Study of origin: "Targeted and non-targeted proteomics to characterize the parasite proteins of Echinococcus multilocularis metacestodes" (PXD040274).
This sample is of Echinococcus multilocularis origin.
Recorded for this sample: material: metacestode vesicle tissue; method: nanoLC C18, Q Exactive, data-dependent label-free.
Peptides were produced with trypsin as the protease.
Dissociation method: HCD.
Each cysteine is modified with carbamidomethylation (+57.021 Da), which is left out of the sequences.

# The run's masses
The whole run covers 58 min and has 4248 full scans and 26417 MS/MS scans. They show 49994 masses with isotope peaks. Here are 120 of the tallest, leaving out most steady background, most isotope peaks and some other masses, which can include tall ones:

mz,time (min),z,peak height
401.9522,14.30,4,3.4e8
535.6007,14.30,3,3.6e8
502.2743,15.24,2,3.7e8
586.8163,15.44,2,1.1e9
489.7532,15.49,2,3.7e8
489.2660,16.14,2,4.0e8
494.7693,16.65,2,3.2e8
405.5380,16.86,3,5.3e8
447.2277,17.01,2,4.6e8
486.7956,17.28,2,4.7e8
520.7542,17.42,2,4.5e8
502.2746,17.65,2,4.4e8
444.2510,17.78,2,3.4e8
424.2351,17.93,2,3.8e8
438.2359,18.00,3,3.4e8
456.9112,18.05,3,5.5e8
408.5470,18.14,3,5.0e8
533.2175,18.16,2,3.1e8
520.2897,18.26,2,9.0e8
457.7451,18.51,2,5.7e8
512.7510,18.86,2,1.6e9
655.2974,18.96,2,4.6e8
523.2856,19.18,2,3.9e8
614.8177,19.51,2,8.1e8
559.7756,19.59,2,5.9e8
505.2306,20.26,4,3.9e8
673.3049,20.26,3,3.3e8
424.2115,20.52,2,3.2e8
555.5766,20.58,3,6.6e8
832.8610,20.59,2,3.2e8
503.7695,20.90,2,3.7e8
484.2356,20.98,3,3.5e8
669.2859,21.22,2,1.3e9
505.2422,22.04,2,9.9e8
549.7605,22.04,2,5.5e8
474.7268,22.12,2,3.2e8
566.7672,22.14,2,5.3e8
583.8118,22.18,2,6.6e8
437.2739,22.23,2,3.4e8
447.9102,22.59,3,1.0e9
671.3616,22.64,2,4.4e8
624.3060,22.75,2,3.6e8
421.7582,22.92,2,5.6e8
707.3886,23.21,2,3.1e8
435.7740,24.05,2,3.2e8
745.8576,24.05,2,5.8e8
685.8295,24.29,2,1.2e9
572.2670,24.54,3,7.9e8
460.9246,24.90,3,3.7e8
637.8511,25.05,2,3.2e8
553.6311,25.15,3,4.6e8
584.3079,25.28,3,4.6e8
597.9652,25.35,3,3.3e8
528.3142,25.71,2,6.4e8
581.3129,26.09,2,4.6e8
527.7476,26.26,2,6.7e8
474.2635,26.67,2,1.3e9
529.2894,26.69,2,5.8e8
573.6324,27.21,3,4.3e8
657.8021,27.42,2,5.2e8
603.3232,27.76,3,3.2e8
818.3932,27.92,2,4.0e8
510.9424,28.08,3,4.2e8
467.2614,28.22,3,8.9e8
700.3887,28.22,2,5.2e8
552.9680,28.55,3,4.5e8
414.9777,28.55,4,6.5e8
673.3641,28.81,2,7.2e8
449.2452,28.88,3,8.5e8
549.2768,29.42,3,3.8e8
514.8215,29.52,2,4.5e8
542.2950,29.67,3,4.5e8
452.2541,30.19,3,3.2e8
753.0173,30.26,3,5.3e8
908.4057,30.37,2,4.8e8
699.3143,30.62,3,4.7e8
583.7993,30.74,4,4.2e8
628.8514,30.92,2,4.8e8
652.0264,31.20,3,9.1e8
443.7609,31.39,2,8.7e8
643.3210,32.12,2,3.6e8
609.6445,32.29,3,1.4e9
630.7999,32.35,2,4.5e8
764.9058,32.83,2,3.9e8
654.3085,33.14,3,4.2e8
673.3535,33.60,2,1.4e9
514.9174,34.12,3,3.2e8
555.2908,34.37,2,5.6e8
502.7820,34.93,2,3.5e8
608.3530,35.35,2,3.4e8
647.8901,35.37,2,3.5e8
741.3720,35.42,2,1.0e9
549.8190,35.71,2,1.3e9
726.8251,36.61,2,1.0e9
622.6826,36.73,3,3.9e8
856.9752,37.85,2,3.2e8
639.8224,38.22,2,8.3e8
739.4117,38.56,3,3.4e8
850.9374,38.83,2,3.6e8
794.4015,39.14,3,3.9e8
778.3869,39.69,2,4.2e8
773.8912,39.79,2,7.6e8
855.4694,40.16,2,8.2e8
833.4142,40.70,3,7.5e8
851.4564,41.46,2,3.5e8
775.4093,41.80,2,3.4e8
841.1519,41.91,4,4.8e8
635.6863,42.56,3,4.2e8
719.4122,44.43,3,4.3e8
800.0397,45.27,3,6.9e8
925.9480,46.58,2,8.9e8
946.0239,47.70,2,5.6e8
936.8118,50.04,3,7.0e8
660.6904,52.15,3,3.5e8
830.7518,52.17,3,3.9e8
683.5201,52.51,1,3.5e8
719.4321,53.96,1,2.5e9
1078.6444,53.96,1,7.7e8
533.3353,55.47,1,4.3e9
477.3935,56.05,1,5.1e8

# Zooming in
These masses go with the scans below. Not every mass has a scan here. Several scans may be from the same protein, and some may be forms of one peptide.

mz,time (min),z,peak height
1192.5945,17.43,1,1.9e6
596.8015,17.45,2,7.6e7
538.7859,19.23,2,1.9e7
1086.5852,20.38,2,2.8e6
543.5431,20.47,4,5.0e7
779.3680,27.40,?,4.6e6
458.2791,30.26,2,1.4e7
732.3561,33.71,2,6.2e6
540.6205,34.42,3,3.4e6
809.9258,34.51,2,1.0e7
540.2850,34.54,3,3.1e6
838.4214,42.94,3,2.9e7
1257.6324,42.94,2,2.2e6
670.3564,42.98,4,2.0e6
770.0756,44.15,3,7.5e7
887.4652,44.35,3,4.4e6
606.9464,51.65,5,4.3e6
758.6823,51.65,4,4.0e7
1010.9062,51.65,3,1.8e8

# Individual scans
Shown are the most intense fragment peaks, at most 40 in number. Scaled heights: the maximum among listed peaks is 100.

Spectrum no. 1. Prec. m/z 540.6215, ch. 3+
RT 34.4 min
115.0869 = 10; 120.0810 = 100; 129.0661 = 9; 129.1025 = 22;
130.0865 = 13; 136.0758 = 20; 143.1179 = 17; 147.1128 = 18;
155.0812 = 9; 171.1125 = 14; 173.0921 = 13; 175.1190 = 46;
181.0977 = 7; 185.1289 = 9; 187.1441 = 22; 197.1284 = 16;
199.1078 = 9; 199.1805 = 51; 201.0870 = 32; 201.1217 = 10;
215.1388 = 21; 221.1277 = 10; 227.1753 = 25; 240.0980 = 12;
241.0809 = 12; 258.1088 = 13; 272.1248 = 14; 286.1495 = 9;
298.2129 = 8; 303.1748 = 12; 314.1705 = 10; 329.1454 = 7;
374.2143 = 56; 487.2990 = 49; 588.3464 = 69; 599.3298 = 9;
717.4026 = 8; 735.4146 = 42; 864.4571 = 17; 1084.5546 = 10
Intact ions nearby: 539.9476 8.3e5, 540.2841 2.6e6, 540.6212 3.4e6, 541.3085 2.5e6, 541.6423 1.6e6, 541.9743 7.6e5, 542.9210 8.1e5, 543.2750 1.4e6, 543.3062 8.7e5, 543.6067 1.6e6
Peptide matches:
1. LLAEAEQEFTLAQR selected as M+1 [0.99]
Fragment matches:
120.08  F immonium
173.09  internal AE-CO
175.12  y1
185.13  internal LA
187.14  internal TL-CO
197.13  internal TL-H2O
199.18  a2
201.09  internal AE
215.14  internal TL
227.18  b2
240.10  internal EQ-H2O
258.11  internal EQ
272.12  internal AEA
286.15  y2-NH3
298.21  b3
303.17  y2
314.17  internal LAE
329.15  internal AEQ
374.21  y3
487.30  y4
588.35  y5
717.40  y6-H2O
735.41  y6
864.46  y7

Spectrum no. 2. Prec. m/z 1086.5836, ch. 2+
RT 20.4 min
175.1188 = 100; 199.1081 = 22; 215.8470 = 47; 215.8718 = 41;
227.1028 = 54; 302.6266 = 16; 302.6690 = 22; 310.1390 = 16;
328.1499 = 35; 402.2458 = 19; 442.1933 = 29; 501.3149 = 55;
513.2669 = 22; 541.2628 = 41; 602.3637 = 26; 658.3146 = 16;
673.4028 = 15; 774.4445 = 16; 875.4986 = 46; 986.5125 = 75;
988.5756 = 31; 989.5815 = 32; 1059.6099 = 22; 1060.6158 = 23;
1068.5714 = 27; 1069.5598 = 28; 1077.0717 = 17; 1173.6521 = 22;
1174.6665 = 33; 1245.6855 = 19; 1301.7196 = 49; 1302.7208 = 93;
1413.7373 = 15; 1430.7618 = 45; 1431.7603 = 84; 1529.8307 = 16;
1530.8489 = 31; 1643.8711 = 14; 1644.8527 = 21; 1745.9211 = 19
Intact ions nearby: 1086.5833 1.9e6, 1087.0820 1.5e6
Peptide matches:
1. KAPETNVEGANAITTATPTKR selected as M+2 [0.90]
2. KAPETN(deam)VEGANAITTATPTKR selected as M+1 [0.10]
Fragment matches (best match):
175.12  y1
310.14  internal PET-H2O
328.15  internal PET
442.19  internal PETN
501.31  y4
541.26  internal PETNV
602.36  y5
673.40  y6
774.44  y7
875.50  y8
988.58  y9
989.58  y9+i
1059.61  y10
1060.62  y10+i
1077.07  prec-NH3^2
1173.65  y11
1301.72  y13
1302.72  y13+i
1413.74  y14-NH3
1430.76  y14
1431.76  y14+i
1529.83  y15
1643.87  y16

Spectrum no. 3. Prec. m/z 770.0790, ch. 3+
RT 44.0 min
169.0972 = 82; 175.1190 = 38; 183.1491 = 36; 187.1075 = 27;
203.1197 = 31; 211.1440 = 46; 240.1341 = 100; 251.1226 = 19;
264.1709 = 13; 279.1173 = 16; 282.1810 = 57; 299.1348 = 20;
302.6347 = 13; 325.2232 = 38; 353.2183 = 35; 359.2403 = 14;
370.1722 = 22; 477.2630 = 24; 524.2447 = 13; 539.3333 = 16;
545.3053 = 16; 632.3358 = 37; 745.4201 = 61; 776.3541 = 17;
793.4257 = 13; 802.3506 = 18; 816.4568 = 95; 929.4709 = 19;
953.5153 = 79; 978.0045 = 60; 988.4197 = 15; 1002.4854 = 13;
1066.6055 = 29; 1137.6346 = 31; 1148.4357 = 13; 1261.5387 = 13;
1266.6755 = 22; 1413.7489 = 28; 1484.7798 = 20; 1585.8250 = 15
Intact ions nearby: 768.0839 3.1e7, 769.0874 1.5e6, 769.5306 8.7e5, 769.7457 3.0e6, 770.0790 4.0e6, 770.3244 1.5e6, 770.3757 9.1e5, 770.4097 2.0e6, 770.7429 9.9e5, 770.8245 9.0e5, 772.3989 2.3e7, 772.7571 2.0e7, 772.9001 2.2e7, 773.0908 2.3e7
Peptide matches:
1. LPAAPSNATAFEALHALSGELAR selected as M+1 [0.99]
Fragment matches:
169.10  internal PA
175.12  y1
183.15  a2
211.14  b2
240.13  internal PAA
264.17  b3-H2O
282.18  b3
299.13  internal PSN
325.22  a4
353.22  b4
359.24  y3
370.17  internal APSN
477.26  y9^2
545.31  y5
632.34  y6
745.42  y7
793.43  y15^2
816.46  y8
929.47  y18^2
953.52  y9
978.00  y19^2
1066.61  y10
1137.63  y11
1266.68  y12
1413.75  y13
1484.78  y14
1585.83  y15

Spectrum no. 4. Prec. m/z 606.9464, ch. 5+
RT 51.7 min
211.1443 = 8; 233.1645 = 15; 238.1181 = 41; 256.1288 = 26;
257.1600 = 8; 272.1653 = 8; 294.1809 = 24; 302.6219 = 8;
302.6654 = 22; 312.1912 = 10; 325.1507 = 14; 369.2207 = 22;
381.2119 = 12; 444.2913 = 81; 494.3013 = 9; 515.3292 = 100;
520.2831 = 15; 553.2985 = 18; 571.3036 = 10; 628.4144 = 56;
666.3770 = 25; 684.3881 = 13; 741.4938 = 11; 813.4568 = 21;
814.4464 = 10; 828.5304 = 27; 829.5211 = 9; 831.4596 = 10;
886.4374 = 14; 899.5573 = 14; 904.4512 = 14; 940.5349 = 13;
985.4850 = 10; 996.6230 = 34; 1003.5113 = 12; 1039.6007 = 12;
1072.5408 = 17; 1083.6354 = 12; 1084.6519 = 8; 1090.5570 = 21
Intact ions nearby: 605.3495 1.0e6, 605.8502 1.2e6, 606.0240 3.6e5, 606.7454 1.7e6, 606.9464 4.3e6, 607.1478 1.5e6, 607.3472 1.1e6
Peptide matches:
1. TASPLTIFLPVVHSPEASVSPASLLAGLVR selected as M+1 [0.90]
Fragment matches:
211.14  internal PL
238.12  internal ASP-H2O
256.13  internal ASP
257.16  y2-NH3
294.18  internal PLT-H2O
312.19  internal PLT
444.29  y4
515.33  y5
520.28  internal PVVHS
553.30  b6-H2O
571.30  b6
628.41  y6
666.38  b7-H2O
684.39  b7
741.49  y7
813.46  b8-H2O
828.53  y8
831.46  b8
899.56  y9
996.62  y10
1083.64  y11

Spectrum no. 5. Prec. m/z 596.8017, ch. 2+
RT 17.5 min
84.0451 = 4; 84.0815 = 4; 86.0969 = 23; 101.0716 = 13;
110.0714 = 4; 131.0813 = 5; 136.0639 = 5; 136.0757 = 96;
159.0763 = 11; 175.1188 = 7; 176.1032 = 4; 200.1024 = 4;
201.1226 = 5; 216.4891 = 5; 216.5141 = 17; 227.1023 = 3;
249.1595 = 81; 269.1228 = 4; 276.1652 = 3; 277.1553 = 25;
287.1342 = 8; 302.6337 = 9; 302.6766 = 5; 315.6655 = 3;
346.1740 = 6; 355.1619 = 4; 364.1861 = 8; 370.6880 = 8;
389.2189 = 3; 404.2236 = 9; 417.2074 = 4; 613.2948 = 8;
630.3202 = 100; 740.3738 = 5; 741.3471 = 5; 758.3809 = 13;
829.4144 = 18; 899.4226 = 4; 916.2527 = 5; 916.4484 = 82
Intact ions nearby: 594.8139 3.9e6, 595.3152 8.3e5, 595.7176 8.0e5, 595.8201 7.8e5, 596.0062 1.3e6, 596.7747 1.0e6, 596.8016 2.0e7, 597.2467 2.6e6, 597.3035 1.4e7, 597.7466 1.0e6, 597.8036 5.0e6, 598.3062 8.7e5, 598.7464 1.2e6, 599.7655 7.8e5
Peptide matches:
1. YLSAQPEQTR [0.99]
Fragment matches:
84.05  E-H2O immonium
86.10  L/I immonium
101.07  Q immonium
131.08  internal SA-CO
136.08  Y immonium
159.08  internal SA
175.12  y1
200.10  internal AQ
201.12  internal LS
227.10  internal PE
249.16  a2
269.12  internal SAQ-H2O
276.17  y2
277.16  b2
287.13  internal SAQ
315.67  y5^2
346.17  b3-H2O
355.16  internal QPE
364.19  b3
370.69  y6-H2O^2
404.22  y3
417.21  b4-H2O
613.29  y5-NH3
630.32  y5
740.37  y6-H2O
741.35  y6-NH3
758.38  y6
829.41  y7
899.42  b8-H2O
916.45  y8

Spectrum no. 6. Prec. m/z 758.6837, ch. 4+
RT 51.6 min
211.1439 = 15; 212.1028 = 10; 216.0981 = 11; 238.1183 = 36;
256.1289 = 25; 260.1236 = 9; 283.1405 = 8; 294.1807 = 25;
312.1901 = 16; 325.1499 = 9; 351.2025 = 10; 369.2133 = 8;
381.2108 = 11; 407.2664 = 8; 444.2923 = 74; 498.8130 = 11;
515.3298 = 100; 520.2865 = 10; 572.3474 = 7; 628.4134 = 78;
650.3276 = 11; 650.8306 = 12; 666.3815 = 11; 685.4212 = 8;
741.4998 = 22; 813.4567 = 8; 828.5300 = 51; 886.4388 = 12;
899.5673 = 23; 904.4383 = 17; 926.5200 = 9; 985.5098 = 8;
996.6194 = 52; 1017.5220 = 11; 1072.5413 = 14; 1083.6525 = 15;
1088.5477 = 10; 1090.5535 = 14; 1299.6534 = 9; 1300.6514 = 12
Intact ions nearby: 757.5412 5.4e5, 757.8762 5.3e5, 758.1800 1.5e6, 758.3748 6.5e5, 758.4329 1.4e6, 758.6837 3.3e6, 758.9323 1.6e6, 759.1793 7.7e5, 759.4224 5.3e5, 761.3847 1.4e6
Peptide matches:
1. TASPLTIFLPVVHSPEASVSPASLLAGLVR selected as M+2 [0.90]
Fragment matches:
211.14  internal PL
238.12  internal ASP-H2O
256.13  internal ASP
260.12  b3
294.18  internal PLT-H2O
312.19  internal PLT
369.21  internal ASPL
444.29  y4
498.81  y10^2
515.33  y5
520.29  internal PVVHS
572.35  internal PLTIF
628.41  y6
666.38  b7-H2O
741.50  y7
813.46  b8-H2O
828.53  y8
899.57  y9
996.62  y10
1083.65  y11

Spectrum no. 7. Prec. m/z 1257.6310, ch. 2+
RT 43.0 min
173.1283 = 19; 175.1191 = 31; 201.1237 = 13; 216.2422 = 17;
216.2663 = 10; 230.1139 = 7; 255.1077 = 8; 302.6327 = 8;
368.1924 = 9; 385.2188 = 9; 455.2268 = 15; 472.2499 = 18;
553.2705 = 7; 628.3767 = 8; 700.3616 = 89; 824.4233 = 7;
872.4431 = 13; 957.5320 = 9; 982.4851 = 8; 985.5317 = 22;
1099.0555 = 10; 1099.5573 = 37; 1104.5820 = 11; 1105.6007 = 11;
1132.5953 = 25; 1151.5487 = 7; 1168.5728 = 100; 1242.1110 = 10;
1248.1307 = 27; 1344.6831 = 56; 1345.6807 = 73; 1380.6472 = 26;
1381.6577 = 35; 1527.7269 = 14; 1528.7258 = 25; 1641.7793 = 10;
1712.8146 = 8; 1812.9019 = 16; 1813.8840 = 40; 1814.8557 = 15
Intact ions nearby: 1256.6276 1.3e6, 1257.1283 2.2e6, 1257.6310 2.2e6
Peptide matches:
1. SLDRLDTAIFPDWSAASIQSYR selected as M+2 [0.99]
Fragment matches:
173.13  a2
175.12  y1
201.12  b2
230.11  internal SAA
385.22  internal LDR
455.23  b4-NH3
472.25  b4
553.27  y4
700.36  b6
824.42  y7
872.44  b8
957.53  a9
982.49  y9
985.53  b9
1099.06  y19^2
1099.56  y19^2+i
1132.60  b10
1151.55  y10-NH3
1168.57  y10
1248.13  prec-NH3^2
1344.68  b12
1345.68  b12+i
1380.65  y12
1381.66  y12+i
1527.73  y13
1528.73  y13+i
1812.90  y16

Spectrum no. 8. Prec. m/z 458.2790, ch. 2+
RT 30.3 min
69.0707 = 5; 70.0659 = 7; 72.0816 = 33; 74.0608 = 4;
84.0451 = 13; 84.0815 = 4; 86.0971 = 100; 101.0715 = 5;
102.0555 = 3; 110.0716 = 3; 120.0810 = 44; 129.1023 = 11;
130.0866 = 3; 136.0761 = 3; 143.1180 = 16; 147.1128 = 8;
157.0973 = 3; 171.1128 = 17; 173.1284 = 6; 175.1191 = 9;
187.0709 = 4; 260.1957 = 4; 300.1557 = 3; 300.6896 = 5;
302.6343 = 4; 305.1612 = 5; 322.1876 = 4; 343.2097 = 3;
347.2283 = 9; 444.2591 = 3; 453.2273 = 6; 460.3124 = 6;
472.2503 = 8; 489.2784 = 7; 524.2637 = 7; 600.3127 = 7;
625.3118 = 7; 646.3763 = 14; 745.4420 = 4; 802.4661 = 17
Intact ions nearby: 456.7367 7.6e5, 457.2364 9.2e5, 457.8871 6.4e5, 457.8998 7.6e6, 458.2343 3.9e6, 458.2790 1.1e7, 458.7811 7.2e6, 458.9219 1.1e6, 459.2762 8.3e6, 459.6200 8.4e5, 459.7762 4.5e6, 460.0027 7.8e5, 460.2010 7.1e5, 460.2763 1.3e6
Peptide matches:
1. IGVGELSLK [0.99]
Fragment matches:
72.08  V immonium
84.05  E-H2O immonium
84.08  K-NH3 immonium
86.10  L/I immonium
102.06  E immonium
129.10  y1-H2O
130.09  y1-NH3
143.12  a2
147.11  y1
157.10  internal GV
171.11  b2
187.07  internal GE
260.20  y2
300.16  internal GEL
347.23  y3
460.31  y4
646.38  y6
745.44  y7
802.47  y8
Another precursor seems to contribute: RVSEQFTAMFR, 3+, precursor 457.90. Ions: y1 175.12, y2 322.19, b3 343.21, y3 453.23, b4 472.25, y4 524.26, b5 600.31, y5 625.31

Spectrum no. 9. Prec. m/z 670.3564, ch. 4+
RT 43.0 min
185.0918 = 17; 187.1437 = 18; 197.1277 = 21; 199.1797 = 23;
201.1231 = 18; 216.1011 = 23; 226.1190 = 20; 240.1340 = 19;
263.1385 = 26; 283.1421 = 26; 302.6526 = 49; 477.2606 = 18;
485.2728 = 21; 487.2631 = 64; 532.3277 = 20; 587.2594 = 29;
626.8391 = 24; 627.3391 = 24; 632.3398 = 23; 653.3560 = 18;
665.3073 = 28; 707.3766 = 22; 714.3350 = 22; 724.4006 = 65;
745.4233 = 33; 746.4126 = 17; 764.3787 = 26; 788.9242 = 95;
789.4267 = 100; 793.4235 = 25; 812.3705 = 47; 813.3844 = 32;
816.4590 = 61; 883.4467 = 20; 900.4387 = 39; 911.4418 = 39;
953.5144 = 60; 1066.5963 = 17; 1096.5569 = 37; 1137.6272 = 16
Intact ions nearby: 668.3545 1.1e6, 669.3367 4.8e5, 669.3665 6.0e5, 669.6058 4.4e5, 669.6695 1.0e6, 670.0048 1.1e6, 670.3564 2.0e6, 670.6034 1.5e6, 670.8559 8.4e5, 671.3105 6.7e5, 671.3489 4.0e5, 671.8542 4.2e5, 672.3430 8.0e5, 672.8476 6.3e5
Peptide matches:
1. AN(deam)GKLPAAPSNATAFEALHALSGELAR [0.85]
2. other [0.15]
Fragment matches:
216.10  a3
240.13  internal PAA
477.26  y9^2
485.27  b5
632.34  y6
653.36  b7
707.38  y13^2
724.40  b8
745.42  y7
793.42  y15^2
816.46  y8
953.51  y9
1066.60  y10
1137.63  y11

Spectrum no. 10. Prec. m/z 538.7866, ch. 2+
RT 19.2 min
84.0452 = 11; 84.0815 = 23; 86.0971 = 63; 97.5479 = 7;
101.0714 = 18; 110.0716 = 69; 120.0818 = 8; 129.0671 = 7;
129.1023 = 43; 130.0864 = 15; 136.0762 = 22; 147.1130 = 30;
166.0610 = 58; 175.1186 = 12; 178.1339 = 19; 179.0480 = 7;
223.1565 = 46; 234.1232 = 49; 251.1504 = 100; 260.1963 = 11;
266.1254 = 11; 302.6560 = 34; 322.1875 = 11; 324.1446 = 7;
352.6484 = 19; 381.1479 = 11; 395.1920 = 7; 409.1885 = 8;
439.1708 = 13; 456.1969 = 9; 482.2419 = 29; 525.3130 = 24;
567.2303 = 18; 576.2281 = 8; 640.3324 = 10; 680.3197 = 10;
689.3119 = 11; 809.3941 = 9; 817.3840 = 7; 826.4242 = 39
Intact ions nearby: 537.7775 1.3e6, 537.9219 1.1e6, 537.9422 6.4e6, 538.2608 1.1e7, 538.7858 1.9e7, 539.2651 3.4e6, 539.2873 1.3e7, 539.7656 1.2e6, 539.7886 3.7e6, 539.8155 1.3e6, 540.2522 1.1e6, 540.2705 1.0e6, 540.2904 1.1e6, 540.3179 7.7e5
Peptide matches:
1. LHWDHQLK [0.99]
Fragment matches:
84.05  Q-NH3 immonium
84.08  K-NH3 immonium
86.10  L/I immonium
101.07  Q immonium
110.07  H immonium
129.10  y1-H2O
130.09  y1-NH3
147.11  y1
223.16  a2
251.15  b2
260.20  y2
266.13  internal HQ
324.14  internal HW
381.15  internal DHQ
409.19  b6^2
439.17  internal HWD
482.24  y7^2
525.31  y4
567.23  internal WDHQ
576.23  internal HWDH
640.33  y5
689.31  b5
809.39  y6-NH3
817.38  b6
826.42  y6

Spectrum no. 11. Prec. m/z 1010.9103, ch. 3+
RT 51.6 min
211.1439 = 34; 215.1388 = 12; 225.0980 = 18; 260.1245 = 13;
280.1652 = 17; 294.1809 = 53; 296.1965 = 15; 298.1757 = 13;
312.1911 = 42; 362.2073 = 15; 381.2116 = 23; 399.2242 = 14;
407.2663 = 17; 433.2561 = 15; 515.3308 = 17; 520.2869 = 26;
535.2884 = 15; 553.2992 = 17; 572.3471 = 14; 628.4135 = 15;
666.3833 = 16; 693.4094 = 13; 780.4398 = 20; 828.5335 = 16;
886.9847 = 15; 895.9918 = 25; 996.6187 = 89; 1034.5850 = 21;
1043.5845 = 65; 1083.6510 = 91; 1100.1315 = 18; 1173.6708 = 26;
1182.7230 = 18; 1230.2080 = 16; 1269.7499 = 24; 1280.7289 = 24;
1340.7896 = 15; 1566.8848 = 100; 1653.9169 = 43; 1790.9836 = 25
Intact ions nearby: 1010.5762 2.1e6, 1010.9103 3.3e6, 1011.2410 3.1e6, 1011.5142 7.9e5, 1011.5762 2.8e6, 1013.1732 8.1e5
Peptide matches:
1. TASPLTIFLPVVHSPEASVSPASLLAGLVR selected as M+1 [0.99]
Fragment matches:
211.14  internal PL
215.14  internal LT
225.10  internal HS
260.12  b3
280.17  internal SPL-H2O
294.18  internal PLT-H2O
296.20  internal PVV
298.18  internal SPL
312.19  internal PLT
362.21  internal TIF
399.22  internal SPLT
433.26  internal PVVH
515.33  y5
520.29  internal PVVHS
553.30  b6-H2O
572.35  internal PLTIF
628.41  y6
666.38  b7-H2O
828.53  y8
886.98  y18-H2O^2
895.99  y18^2
996.62  y10
1034.59  y21-H2O^2
1043.58  y21^2
1083.65  y11
1100.13  y22^2
1173.67  y23^2
1182.72  y12
1230.21  y24^2
1269.75  y13
1280.73  y25^2
1340.79  y14
1566.88  y16
1653.92  y17
1790.98  y18

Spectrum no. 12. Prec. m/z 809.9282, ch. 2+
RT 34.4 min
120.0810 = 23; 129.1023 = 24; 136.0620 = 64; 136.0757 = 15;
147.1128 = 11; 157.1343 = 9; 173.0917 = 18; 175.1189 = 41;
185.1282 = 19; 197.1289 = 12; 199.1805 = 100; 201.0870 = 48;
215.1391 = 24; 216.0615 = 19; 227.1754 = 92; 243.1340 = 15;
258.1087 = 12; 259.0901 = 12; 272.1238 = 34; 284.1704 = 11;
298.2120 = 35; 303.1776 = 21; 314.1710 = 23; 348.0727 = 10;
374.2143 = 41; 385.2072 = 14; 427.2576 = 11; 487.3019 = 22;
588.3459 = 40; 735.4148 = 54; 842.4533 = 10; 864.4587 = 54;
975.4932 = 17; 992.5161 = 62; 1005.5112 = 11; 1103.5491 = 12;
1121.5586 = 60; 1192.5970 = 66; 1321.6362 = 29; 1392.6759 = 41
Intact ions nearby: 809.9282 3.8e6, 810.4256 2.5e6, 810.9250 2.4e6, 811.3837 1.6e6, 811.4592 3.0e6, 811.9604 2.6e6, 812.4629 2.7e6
Peptide matches:
1. LLAEAEQEFTLAQR [0.99]
Fragment matches:
120.08  F immonium
157.13  internal LA-CO
173.09  internal AE-CO
175.12  y1
185.13  internal LA
197.13  internal TL-H2O
199.18  a2
201.09  internal AE
215.14  internal TL
227.18  b2
258.11  internal EQ
272.12  internal AEA
298.21  b3
303.18  y2
314.17  internal LAE
374.21  y3
385.21  internal LAEA
427.26  b4
487.30  y4
588.35  y5
735.41  y6
864.46  y7
975.49  y8-NH3
992.52  y8
1103.55  y9-H2O
1121.56  y9
1192.60  y10
1321.64  y11
1392.68  y12

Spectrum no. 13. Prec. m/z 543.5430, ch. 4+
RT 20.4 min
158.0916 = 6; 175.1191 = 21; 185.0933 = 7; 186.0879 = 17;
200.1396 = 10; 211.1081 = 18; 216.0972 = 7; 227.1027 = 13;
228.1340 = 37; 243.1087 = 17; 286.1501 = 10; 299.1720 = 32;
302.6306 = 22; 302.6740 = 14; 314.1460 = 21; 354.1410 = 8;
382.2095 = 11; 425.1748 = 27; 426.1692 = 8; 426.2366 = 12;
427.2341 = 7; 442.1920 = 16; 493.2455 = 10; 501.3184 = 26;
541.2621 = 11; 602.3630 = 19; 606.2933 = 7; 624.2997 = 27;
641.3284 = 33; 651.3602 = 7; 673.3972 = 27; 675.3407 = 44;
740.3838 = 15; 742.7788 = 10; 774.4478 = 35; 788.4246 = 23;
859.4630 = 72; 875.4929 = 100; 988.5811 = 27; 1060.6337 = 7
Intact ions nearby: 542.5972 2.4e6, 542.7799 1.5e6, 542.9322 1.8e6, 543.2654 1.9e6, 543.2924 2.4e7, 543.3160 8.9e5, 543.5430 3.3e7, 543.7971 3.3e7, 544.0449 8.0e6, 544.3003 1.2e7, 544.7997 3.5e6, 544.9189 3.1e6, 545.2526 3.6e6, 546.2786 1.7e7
Peptide matches:
1. KAPETNVEGANAITTATPTKR selected as M+1 [0.99]
Fragment matches:
158.09  y1-NH3
175.12  y1
186.09  internal AN
200.14  b2
216.10  internal TN
227.10  internal PE
243.11  internal GAN
299.17  internal NAI
314.15  internal GANA
426.24  b4
442.19  internal PETN
501.32  y4
541.26  internal PETNV
602.36  y5
624.30  b6-NH3
641.33  b6
651.36  y13^2
673.40  y6
740.38  b7
774.45  y7
875.49  y8
988.58  y9

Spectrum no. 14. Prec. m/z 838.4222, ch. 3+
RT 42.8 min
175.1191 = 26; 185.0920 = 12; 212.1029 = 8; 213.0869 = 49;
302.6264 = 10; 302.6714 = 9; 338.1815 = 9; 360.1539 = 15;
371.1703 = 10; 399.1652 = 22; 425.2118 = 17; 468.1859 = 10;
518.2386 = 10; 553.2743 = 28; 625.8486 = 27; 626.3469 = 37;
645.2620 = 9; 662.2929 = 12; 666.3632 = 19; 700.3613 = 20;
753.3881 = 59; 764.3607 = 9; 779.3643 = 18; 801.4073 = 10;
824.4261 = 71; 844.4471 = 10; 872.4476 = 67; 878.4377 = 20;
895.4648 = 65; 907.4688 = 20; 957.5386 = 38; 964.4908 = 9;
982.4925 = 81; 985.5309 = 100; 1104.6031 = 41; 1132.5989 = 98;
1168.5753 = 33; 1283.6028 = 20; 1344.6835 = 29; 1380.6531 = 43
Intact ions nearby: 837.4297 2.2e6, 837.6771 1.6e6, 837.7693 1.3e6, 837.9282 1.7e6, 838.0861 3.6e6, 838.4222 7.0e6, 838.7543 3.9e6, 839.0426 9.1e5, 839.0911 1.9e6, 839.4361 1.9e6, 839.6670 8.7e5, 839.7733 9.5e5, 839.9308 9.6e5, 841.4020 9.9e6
Peptide matches:
1. SLDRLDTAIFPDWSAASIQSYR selected as M+1 [0.99]
Fragment matches:
175.12  y1
185.09  internal PD-CO
213.09  internal PD
338.18  y2
360.15  internal FPD
399.17  internal PDW
425.21  y3
553.27  y4
666.36  y5
700.36  b6
753.39  y6
764.36  y13^2
801.41  b7
824.43  y7
844.45  a8
872.45  b8
878.44  y8-NH3
895.46  y8
957.54  a9
964.49  y9-H2O
982.49  y9
985.53  b9
1104.60  a10
1132.60  b10
1168.58  y10
1283.60  y11
1344.68  b12
1380.65  y12

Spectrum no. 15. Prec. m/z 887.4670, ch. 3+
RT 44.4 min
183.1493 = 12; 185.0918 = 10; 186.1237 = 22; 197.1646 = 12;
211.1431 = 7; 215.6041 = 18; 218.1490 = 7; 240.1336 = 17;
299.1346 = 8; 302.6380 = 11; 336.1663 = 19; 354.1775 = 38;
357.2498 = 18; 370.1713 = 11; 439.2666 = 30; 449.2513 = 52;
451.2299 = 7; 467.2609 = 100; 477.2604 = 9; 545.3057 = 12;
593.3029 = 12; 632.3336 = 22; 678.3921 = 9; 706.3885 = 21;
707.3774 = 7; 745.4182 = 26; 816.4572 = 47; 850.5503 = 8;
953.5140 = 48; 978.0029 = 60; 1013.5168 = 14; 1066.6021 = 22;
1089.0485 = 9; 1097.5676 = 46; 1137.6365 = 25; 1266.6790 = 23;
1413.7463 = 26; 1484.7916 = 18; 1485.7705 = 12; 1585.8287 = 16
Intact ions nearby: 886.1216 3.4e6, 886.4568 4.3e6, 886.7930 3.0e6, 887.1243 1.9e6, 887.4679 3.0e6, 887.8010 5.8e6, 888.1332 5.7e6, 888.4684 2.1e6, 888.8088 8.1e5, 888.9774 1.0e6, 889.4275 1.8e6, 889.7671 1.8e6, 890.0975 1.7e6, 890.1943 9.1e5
Against scan 9, the neutral mass is about 18.02 Da lighter. Shared peaks include scan 9's y6, y7, y8, y9, y9^2, y10, y11 and y13^2. Moved by the same mass: that scan's b5 to 467.26, b8 to 706.39.
Peptide matches:
1. AN(-nh3)GKLPAAPSNATAFEALHALSGELAR [0.70]
2. other [0.30]
Fragment matches:
183.15  internal LP-CO
185.09  internal PS
186.12  internal GK
211.14  internal LP
240.13  internal PAA
299.13  internal PSN
336.17  b4-H2O
354.18  b4
370.17  internal APSN
439.27  a5
449.25  b5-H2O
451.23  internal EALH
467.26  b5
477.26  y9^2
545.31  y5
632.33  y6
678.39  a8
706.39  b8
707.38  y13^2
745.42  y7
816.46  y8
953.51  y9
978.00  y19^2
1013.52  y20^2
1066.60  y10
1089.05  y22-NH3^2
1097.57  y22^2
1137.64  y11
1266.68  y12
1413.75  y13
1484.79  y14
1585.83  y15

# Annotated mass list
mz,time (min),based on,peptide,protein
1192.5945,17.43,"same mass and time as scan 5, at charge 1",YLSAQPEQTR,Microtubule associated protein 1S (A0A068XZZ3)
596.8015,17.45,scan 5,YLSAQPEQTR,Microtubule associated protein 1S (A0A068XZZ3)
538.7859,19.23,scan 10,LHWDHQLK,Microtubule associated protein 1S (A0A068XZZ3)
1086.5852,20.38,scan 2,KAPETNVEGANAITTATPTKR selected as M+2,Microtubule associated protein 1S (A0A068XZZ3)
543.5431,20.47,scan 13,KAPETNVEGANAITTATPTKR selected as M+1,Microtubule associated protein 1S (A0A068XZZ3)
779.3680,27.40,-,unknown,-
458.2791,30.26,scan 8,IGVGELSLK,Microtubule associated protein 1S (A0A068XZZ3)
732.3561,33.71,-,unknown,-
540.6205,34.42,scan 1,LLAEAEQEFTLAQR selected as M+1,Microtubule associated protein 1S (A0A068XZZ3)
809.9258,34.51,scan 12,LLAEAEQEFTLAQR,Microtubule associated protein 1S (A0A068XZZ3)
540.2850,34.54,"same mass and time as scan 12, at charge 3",LLAEAEQEFTLAQR,Microtubule associated protein 1S (A0A068XZZ3)
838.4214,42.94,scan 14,SLDRLDTAIFPDWSAASIQSYR selected as M+1,Microtubule associated protein 1S (A0A068XZZ3)
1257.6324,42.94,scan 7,SLDRLDTAIFPDWSAASIQSYR selected as M+2,Microtubule associated protein 1S (A0A068XZZ3)
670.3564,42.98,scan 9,AN(deam)GKLPAAPSNATAFEALHALSGELAR,Microtubule associated protein 1S (A0A068XZZ3)
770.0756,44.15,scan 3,LPAAPSNATAFEALHALSGELAR selected as M+1,Microtubule associated protein 1S (A0A068XZZ3)
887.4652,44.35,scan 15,AN(-nh3)GKLPAAPSNATAFEALHALSGELAR (uncertain),"Microtubule associated protein 1S (A0A068XZZ3), if the peptide is right"
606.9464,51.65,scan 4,TASPLTIFLPVVHSPEASVSPASLLAGLVR selected as M+1,Microtubule associated protein 1S (A0A068XZZ3)
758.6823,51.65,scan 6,TASPLTIFLPVVHSPEASVSPASLLAGLVR selected as M+2,Microtubule associated protein 1S (A0A068XZZ3)
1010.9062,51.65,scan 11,TASPLTIFLPVVHSPEASVSPASLLAGLVR selected as M+1,Microtubule associated protein 1S (A0A068XZZ3)

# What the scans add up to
- Scans 1, 2, 3, 4, 5, 6, 7, 8, 9, 10, 11, 12, 13 and 14: 9 peptides of Microtubule associated protein 1S (EmuJ_000346700, A0A068XZZ3). These scans cover residues 211-259, 313-334, 389-398, 403-411, 434-463 and 467-487 of its 1946 residues. Scan 15 may belong here too.